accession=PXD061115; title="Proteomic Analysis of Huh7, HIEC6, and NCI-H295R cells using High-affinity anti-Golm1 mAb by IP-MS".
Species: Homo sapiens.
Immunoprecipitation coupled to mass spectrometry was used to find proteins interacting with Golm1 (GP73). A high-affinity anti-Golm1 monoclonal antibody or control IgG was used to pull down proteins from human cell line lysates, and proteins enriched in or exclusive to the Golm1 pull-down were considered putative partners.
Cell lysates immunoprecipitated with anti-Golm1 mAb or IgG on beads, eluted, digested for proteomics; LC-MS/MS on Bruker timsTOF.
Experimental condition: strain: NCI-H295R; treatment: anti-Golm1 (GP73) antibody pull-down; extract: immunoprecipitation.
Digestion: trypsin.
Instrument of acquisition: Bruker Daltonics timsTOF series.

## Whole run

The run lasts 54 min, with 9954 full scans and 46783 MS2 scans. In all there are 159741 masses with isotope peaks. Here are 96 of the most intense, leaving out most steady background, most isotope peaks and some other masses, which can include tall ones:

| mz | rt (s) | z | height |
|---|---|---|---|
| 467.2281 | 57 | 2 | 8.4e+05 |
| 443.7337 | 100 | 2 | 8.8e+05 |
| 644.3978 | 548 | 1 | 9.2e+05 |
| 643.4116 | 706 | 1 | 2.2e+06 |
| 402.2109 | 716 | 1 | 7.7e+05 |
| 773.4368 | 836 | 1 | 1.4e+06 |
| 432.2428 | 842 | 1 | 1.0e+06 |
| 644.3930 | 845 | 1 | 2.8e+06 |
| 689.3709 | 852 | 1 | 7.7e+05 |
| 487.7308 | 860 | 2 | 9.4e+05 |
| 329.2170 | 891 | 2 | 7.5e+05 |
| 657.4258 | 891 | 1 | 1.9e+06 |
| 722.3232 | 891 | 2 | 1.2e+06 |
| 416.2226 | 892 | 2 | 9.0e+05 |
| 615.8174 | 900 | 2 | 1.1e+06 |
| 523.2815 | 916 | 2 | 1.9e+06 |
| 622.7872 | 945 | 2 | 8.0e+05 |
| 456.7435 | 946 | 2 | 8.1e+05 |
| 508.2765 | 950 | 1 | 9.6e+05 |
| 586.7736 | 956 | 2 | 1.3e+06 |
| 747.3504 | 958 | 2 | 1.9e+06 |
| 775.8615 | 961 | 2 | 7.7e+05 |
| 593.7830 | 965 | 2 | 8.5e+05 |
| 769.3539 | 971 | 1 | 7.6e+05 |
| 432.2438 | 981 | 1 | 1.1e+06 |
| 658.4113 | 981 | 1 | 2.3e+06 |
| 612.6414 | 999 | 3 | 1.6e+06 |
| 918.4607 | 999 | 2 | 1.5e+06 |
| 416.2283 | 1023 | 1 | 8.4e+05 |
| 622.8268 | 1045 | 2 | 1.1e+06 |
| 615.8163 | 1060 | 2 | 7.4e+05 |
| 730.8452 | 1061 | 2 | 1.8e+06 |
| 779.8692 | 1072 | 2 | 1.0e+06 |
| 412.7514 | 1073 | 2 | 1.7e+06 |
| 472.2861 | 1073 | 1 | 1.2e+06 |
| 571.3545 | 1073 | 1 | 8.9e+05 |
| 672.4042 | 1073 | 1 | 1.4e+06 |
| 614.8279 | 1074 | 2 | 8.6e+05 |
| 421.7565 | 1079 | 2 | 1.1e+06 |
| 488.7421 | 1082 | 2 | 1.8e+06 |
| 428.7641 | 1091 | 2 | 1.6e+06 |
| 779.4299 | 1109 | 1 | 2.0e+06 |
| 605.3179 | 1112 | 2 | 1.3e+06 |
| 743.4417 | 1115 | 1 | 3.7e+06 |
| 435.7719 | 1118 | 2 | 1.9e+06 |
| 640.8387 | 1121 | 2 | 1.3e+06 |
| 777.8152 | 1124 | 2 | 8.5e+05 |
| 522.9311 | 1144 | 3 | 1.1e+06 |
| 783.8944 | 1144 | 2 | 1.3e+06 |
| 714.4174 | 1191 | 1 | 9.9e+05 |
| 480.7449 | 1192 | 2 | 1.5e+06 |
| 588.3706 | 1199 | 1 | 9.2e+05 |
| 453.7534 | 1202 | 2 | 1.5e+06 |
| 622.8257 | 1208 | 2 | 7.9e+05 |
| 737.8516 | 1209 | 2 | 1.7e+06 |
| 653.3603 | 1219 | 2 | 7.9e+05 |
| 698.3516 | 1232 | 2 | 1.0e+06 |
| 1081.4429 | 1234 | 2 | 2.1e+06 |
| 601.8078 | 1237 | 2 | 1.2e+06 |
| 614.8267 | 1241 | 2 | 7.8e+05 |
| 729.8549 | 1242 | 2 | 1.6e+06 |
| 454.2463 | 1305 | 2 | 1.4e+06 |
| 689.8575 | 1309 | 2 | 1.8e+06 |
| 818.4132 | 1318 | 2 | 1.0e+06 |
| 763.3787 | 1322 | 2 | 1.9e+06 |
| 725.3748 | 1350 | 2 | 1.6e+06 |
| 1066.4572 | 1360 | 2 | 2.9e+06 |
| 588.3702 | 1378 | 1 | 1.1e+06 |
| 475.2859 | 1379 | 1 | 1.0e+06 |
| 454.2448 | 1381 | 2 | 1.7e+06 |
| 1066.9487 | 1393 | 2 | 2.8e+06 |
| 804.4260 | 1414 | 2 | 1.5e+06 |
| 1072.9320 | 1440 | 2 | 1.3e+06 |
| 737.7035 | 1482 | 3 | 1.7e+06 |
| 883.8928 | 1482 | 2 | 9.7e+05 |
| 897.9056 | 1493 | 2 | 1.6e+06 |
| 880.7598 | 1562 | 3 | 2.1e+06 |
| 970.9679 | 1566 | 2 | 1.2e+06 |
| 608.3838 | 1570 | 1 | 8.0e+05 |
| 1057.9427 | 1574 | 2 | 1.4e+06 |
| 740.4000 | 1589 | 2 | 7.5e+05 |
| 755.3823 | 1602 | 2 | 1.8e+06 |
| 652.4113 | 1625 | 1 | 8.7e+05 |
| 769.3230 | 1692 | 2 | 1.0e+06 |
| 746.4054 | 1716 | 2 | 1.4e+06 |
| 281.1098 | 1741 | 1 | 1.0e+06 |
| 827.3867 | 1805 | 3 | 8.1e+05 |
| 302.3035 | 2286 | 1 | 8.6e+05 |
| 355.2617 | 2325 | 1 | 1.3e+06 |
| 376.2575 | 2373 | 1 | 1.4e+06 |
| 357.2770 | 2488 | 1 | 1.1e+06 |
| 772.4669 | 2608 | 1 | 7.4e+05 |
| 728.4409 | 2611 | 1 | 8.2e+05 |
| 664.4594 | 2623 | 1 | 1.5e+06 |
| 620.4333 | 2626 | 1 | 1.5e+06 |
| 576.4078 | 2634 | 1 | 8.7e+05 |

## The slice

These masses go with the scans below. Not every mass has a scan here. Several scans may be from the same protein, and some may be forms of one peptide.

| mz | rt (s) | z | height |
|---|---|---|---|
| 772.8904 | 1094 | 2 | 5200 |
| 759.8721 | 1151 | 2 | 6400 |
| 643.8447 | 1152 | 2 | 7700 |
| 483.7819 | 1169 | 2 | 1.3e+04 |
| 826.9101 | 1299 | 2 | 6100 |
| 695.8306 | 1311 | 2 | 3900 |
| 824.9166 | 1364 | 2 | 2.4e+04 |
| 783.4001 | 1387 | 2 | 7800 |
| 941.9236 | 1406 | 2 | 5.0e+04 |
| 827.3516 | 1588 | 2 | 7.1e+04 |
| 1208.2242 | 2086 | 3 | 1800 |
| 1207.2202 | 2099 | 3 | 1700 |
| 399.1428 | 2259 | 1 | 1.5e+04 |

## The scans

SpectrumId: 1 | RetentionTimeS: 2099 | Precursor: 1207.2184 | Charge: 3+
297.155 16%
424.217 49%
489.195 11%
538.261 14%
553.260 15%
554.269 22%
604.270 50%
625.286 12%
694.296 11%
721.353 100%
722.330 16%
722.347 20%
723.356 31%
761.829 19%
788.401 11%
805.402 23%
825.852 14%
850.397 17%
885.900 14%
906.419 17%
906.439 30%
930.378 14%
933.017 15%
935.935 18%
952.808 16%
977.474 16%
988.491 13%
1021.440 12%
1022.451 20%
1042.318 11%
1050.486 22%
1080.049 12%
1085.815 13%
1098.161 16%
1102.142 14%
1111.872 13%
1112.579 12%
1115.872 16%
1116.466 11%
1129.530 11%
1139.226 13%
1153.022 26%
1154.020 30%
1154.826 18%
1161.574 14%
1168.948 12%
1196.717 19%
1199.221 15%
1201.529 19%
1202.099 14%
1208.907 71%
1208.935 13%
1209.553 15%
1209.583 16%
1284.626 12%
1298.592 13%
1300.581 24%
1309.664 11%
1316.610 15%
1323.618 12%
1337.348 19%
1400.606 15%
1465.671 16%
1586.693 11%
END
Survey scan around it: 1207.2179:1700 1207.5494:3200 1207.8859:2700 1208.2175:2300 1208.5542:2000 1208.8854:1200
Best hit: VSLTC(cam)MITDFFPEDITVEWQWN(deam)GQPAENYK
Estimated confidence: 0.75
What each peak is: {"297.155": "int QPA", "424.217": "y3", "489.195": "int FPED", "553.260": "y4", "604.270": "y10++", "721.353": "y6", "805.402": "b7", "825.852": "y13++", "906.439": "b8", "1021.440": "y9", "1153.022": "y19++", "1201.529": "precursor-NH3+++"}

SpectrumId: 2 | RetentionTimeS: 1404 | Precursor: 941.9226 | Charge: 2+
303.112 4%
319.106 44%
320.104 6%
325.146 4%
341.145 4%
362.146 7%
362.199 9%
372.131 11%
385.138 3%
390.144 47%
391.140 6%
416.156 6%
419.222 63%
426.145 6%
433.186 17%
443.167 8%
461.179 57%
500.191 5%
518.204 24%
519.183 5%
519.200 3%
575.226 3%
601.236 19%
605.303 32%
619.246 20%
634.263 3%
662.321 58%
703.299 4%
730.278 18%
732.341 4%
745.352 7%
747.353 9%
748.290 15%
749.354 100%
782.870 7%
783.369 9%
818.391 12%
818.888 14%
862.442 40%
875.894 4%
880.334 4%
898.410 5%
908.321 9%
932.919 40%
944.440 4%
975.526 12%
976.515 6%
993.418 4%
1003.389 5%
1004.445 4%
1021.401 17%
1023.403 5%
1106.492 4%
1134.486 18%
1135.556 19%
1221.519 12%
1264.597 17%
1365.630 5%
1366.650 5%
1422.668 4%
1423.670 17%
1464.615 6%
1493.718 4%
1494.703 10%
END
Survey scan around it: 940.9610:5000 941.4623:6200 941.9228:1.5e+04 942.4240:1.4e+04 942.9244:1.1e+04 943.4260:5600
Best hit: SC(cam)AAAGTEC(cam)LISGWGNTK
Estimated confidence: 0.99
Protein: Trypsin (P00761, Sus scrofa), a common contaminant
What each peak is: {"303.112": "int C(cam)AA", "319.106": "b3", "362.146": "a4", "362.199": "y3", "372.131": "b4-H2O", "390.144": "b4", "419.222": "y4", "433.186": "a5", "443.167": "b5-H2O", "461.179": "b5", "500.191": "b6-H2O", "518.204": "b6", "601.236": "b7-H2O", "605.303": "y5", "619.246": "b7", "662.321": "y6", "730.278": "b8-H2O", "732.341": "y7-NH3", "747.353": "y14++", "748.290": "b8", "749.354": "y7", "782.870": "y15++", "783.369": "y15++ isotope", "818.391": "y16++", "818.888": "y16++ isotope", "862.442": "y8", "898.410": "y17++", "908.321": "b9", "932.919": "precursor-H2O++", "975.526": "y9", "1003.389": "b10-H2O", "1021.401": "b10", "1106.492": "a11", "1134.486": "b11", "1135.556": "y10", "1221.519": "b12", "1264.597": "y11", "1365.630": "y12", "1422.668": "y13", "1464.615": "b14", "1493.718": "y14"}

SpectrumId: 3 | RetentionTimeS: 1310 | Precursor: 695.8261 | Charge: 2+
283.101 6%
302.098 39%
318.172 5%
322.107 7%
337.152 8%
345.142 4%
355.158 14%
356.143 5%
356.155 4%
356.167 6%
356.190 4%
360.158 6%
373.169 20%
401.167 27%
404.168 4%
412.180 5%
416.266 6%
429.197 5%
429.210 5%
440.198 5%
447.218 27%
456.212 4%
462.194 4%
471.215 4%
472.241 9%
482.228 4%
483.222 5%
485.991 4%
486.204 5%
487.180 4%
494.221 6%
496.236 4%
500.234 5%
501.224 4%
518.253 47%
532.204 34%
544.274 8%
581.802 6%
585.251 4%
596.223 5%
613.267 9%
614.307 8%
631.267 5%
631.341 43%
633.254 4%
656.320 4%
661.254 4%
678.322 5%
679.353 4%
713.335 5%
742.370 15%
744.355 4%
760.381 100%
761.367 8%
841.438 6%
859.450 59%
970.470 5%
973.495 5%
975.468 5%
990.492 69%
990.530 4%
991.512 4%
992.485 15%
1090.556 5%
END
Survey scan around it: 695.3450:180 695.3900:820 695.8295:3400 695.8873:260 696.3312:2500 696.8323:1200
Best hit: GDEVMVELAENGK
Estimated confidence: 0.99
Protein: Myosin-10 (MYH10, P35580)
What each peak is: {"302.098": "b3", "318.172": "y3", "360.158": "int EVM", "373.169": "a4", "401.167": "b4", "429.210": "y4-H2O", "447.218": "y4", "501.224": "y5-NH3", "518.253": "y5", "532.204": "b5", "613.267": "b6-H2O", "614.307": "y6-NH3", "631.267": "b6", "631.341": "y6", "742.370": "y7-H2O", "760.381": "y7", "841.438": "y8-H2O", "859.450": "y8", "990.492": "y9"}

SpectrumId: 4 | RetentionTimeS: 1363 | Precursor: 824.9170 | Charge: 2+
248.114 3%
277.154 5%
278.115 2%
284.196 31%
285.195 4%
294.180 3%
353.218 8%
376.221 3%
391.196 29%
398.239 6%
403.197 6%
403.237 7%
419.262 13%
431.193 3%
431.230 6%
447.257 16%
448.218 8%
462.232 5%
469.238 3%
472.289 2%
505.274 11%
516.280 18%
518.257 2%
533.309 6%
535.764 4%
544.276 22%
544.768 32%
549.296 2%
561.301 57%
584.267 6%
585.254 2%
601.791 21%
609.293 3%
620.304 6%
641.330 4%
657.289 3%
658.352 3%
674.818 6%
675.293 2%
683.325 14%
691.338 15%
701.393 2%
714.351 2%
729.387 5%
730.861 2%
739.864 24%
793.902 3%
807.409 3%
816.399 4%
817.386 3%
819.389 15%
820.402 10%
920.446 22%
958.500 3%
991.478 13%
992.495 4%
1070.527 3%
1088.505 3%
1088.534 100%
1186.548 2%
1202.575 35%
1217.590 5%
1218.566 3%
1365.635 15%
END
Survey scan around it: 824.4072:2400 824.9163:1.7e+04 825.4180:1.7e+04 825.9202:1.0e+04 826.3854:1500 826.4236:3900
Best hit: AVIYNPATQADWTAK
Estimated confidence: 0.99
Protein: Myosin-10 (MYH10, P35580)
What each peak is: {"277.154": "int IY", "284.196": "b3", "376.221": "int VIY", "391.196": "int IYN", "419.262": "a4", "447.257": "b4", "469.238": "int PATQA", "505.274": "y4", "533.309": "a5", "535.764": "y10-H2O++", "544.276": "b5-NH3", "544.768": "y10++", "561.301": "b5", "584.267": "int PATQAD", "601.791": "y11++", "620.304": "y5", "641.330": "b6-NH3", "658.352": "b6", "683.325": "y12++", "691.338": "y6", "701.393": "a7", "729.387": "b7", "730.861": "y13-H2O++", "739.864": "y13++", "816.399": "precursor-NH3++", "819.389": "y7", "920.446": "y8", "958.500": "b9", "991.478": "y9", "1070.527": "y10-H2O", "1088.534": "y10", "1202.575": "y11", "1365.635": "y12"}

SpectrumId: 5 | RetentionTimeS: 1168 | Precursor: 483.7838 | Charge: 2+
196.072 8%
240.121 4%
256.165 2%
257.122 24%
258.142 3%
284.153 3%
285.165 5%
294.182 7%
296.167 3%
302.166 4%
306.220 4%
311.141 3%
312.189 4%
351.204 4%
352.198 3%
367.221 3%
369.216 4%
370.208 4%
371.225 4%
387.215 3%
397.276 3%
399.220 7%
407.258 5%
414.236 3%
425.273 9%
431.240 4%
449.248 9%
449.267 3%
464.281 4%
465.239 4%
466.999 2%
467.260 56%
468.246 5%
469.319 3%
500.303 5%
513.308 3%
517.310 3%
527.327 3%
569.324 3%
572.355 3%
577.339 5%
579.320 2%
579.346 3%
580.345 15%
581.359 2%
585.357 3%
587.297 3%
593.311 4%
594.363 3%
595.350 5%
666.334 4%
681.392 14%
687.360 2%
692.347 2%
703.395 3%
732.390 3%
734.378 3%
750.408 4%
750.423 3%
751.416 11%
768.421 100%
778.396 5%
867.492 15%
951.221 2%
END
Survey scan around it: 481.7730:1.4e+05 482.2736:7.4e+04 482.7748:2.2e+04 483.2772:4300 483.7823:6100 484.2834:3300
Best hit: VVSTLPITH
Estimated confidence: 0.99
What each peak is: {"257.122": "y2", "294.182": "int TLP-H2O", "312.189": "int TLP", "352.198": "y3-H2O", "369.216": "b4-H2O", "370.208": "y3", "399.220": "int STLP", "425.273": "int TLPI", "449.248": "y4-H2O", "467.260": "y4", "500.303": "b5", "579.346": "b6-H2O", "580.345": "y5", "681.392": "y6", "750.408": "y7-H2O", "768.421": "y7", "867.492": "y8"}

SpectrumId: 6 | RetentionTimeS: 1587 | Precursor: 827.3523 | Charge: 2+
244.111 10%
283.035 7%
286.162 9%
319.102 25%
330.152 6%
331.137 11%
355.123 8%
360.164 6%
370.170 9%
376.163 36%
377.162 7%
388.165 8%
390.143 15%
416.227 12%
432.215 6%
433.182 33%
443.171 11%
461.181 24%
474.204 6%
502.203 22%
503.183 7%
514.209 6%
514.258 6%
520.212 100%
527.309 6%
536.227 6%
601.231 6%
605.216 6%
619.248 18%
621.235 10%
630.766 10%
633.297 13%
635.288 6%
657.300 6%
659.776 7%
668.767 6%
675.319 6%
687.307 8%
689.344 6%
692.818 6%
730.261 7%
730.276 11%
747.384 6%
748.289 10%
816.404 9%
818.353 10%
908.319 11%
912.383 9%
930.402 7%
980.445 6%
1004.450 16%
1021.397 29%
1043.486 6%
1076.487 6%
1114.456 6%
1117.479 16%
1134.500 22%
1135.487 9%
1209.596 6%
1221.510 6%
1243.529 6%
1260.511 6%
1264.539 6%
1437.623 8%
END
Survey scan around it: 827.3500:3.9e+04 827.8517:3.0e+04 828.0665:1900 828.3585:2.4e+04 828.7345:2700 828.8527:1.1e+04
Against scan 2, this peptide measures about 229.14 Da lighter. The peaks in common include scan 2's b4, b5, b7, b8, b9, b10, b11 and b12. Moved by the same mass: scan 2's y5 to 376.163 (y3 here), y6 to 433.182 (y4 here), y7 to 520.212 (y5 here), y8 to 633.297 (y6 here).
Best hit: SC(cam)AAAGTEC(cam)LISGWGN
Estimated confidence: 0.99
Protein: Trypsin (P00761, Sus scrofa), a common contaminant
What each peak is: {"319.102": "b3", "331.137": "int SGW", "376.163": "y3", "390.143": "b4", "433.182": "y4", "443.171": "b5-H2O", "461.181": "b5", "502.203": "y5-H2O", "503.183": "y5-NH3", "520.212": "y5", "601.231": "b7-H2O", "619.248": "b7", "633.297": "y6", "730.276": "b8-H2O", "748.289": "b8", "818.353": "precursor-H2O++", "908.319": "b9", "1021.397": "b10", "1134.500": "b11", "1221.510": "b12", "1260.511": "b13-H2O", "1264.539": "y12"}

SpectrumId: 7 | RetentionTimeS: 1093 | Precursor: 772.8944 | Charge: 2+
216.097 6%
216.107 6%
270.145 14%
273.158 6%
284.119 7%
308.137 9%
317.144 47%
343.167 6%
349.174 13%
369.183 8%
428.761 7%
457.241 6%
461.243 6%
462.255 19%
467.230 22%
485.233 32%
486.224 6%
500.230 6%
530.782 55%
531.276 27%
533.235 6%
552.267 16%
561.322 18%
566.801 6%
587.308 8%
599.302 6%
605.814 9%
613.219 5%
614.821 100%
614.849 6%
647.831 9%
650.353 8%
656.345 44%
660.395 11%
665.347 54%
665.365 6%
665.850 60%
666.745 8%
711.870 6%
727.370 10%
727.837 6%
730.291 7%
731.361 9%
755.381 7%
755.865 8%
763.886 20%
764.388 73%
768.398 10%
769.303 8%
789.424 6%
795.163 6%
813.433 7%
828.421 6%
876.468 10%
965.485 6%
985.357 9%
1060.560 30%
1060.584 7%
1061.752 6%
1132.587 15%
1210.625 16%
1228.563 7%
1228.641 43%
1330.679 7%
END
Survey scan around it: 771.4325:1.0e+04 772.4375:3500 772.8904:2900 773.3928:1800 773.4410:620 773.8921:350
Best hit: SQTPAPSSEVVLDSK
Estimated confidence: 0.99
Protein: Golgi membrane protein 1 (GOLM1, Q8NBJ4)
What each peak is: {"216.097": "b2", "270.145": "int TPA", "317.144": "b3", "349.174": "y3", "457.241": "a5", "462.255": "y4", "467.230": "b5-H2O", "485.233": "b5", "500.230": "int PSSEV", "530.782": "y10++", "561.322": "y5", "599.302": "int PSSEVV", "605.814": "y12-H2O++", "614.821": "y12++", "656.345": "y13-H2O++", "660.395": "y6", "665.347": "y13++", "665.850": "y13++ isotope", "763.886": "precursor-H2O++", "764.388": "precursor-NH3++", "789.424": "y7", "876.468": "y8", "1060.560": "y10", "1210.625": "y12-H2O", "1228.641": "y12"}

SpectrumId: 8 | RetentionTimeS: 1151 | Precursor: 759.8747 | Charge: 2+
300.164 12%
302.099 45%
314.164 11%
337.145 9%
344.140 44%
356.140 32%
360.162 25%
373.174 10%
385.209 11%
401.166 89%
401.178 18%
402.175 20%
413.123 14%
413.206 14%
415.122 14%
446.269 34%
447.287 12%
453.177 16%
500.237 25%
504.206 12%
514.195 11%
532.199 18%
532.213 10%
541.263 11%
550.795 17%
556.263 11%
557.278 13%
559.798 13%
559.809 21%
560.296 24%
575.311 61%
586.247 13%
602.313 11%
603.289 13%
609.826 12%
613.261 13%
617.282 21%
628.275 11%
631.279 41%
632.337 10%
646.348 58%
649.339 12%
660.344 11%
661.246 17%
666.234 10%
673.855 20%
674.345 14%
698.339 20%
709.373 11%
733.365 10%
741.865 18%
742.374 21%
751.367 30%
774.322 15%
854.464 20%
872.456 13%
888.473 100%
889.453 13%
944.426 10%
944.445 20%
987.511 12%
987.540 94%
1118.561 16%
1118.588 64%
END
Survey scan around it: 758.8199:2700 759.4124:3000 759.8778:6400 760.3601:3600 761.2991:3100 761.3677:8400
Relative to scan 3, the neutral mass is about 128.10 Da heavier. The peaks in common include scan 3's b3, b4, b5 and b6. Shifted by that mass: that scan's y3 to 446.269 (y4 here), y4 to 575.311 (y5 here), y5 to 646.348 (y6 here), y7 to 888.473 (y8 here), y8 to 987.540 (y9 here).
Best hit: GDEVMVELAENGKK
Estimated confidence: 0.99
Protein: Myosin-10 (MYH10, P35580)
What each peak is: {"300.164": "int NGK", "302.099": "b3", "373.174": "a4", "401.166": "b4", "446.269": "y4", "514.195": "b5-H2O", "532.213": "b5", "550.795": "y10-H2O++", "559.798": "y10++", "575.311": "y5", "613.261": "b6-H2O", "631.279": "b6", "646.348": "y6", "673.855": "y12++", "751.367": "precursor-NH3++", "888.473": "y8", "944.445": "b9", "987.540": "y9", "1118.588": "y10"}

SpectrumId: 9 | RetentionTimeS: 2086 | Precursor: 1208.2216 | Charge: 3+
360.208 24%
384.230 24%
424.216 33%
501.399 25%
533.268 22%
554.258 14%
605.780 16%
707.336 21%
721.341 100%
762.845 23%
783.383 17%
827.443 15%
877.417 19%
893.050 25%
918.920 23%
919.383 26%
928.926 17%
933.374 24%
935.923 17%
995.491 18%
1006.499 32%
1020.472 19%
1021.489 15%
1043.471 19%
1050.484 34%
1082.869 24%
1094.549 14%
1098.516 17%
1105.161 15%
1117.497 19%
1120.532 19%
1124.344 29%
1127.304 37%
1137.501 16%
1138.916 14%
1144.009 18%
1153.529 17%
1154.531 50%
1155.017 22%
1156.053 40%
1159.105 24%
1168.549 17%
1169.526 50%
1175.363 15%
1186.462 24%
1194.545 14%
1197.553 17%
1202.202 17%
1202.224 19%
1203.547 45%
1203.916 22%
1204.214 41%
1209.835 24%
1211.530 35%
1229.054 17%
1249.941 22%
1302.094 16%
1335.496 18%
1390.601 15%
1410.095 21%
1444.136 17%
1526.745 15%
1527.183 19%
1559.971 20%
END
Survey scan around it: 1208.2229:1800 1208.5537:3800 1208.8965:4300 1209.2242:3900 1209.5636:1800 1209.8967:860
Best hit: VSLTC(cam)MITDFFPEDITVEWQW(kyn)NGQPAENYK
Estimated confidence: 0.20
Lower-ranked matches: VSLTC(cam)MITDFFPEDITVEW(kyn)QWNGQPAENYK, probability 0.15
Same sequence; the site is what is uncertain.
What each peak is, taking the likeliest candidate: {"424.216": "y3", "605.780": "y10++", "721.341": "y6", "762.845": "y12++", "918.920": "y15-NH3++", "1020.472": "y9", "1021.489": "b9", "1154.531": "y19++", "1168.549": "b10", "1202.224": "precursor-H2O+++"}

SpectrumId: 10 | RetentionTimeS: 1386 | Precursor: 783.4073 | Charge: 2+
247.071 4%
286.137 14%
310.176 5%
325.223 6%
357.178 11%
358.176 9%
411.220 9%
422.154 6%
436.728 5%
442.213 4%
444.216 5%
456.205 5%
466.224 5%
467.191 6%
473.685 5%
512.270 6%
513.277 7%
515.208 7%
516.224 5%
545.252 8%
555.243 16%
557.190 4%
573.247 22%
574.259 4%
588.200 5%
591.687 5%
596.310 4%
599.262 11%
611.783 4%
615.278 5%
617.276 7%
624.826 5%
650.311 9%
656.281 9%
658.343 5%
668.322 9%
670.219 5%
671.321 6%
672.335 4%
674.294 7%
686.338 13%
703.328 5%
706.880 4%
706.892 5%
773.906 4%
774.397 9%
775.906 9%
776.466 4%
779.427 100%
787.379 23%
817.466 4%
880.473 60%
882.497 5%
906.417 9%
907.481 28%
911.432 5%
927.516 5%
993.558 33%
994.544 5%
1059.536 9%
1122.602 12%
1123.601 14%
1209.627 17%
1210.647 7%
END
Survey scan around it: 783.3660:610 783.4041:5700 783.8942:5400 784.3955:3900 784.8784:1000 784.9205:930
Best hit: unknown

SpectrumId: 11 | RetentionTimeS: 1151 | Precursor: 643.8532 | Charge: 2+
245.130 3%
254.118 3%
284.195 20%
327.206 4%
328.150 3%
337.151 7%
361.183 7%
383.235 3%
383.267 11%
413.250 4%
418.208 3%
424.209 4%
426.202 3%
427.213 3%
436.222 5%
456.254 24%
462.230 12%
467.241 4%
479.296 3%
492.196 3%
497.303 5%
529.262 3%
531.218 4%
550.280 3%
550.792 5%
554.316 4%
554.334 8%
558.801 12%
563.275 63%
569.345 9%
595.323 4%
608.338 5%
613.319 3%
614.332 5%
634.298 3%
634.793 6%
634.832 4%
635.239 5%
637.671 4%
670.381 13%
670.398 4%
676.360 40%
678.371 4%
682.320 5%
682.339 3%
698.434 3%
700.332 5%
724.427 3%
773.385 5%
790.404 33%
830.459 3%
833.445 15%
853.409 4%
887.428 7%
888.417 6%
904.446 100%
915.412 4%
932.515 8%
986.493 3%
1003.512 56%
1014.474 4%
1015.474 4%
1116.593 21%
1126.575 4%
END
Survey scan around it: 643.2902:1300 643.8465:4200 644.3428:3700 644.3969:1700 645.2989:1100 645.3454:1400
Best hit: AVLVNNITTGER
Estimated confidence: 0.99
Protein: Golgi membrane protein 1 (GOLM1, Q8NBJ4)
What each peak is: {"284.195": "b3", "361.183": "y3", "383.267": "b4", "462.230": "y4", "479.296": "b5-H2O", "497.303": "b5", "558.801": "y10++", "563.275": "y5", "608.338": "y11++", "676.360": "y6", "724.427": "b7", "773.385": "y7-NH3", "790.404": "y7", "887.428": "y8-NH3", "904.446": "y8", "986.493": "y9-NH3", "1003.512": "y9", "1116.593": "y10"}
Likely co-fragmented peptide: EPQVYTLPPSR, 2+, precursor 643.84. Ions: y4 456.254, y6 670.381, y7 833.445, y8 932.515

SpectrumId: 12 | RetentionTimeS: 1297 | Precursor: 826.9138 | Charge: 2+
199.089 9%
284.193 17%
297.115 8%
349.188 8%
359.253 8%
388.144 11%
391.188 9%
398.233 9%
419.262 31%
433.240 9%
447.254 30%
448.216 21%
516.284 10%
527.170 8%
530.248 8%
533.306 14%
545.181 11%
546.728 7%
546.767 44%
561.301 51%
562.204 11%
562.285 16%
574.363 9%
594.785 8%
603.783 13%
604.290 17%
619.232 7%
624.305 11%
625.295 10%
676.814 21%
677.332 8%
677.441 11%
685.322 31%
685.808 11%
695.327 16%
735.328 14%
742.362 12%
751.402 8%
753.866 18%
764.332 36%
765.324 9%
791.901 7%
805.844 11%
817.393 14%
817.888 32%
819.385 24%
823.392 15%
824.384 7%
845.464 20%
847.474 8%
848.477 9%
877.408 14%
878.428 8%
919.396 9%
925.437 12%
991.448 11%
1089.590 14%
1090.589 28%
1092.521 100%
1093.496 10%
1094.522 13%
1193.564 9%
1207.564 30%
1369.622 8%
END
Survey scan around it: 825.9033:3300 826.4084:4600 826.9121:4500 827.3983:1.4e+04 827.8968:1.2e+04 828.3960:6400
Best hit: unknown

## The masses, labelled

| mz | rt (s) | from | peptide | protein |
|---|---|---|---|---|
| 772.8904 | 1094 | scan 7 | SQTPAPSSEVVLDSK | GOLM1 |
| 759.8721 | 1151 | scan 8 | GDEVMVELAENGKK | MYH10 |
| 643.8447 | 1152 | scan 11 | AVLVNNITTGER | GOLM1 |
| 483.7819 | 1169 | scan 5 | VVSTLPITH | - |
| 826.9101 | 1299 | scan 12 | not assigned | - |
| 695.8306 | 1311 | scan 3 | GDEVMVELAENGK | MYH10 |
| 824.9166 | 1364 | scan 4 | AVIYNPATQADWTAK | MYH10 |
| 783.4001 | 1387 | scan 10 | not assigned | - |
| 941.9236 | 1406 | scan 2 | SC(cam)AAAGTEC(cam)LISGWGNTK | Trypsin (P00761) of Sus scrofa, a contaminant |
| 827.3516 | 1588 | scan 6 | SC(cam)AAAGTEC(cam)LISGWGN | Trypsin (P00761) of Sus scrofa, a contaminant |
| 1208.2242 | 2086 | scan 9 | VSLTC(cam)MITDFFPEDITVEWQW(kyn)NGQPAENYK (only a guess) | - |
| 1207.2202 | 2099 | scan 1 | VSLTC(cam)MITDFFPEDITVEWQWN(deam)GQPAENYK (uncertain) | - |
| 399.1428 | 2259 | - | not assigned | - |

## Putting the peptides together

- Scans 2 and 6: 2 peptides of Trypsin (P00761, Sus scrofa), a common contaminant. These scans cover residues 116-133 of its 231 residues.
- Scans 3, 4 and 8: 3 peptides of Myosin-10 (MYH10, P35580). These scans cover residues 19-33 and 55-68 of its 1976 residues.
- Scans 7 and 11: 2 peptides of Golgi membrane protein 1 (GOLM1, Q8NBJ4). These scans cover residues 104-115 and 233-247 of its 401 residues.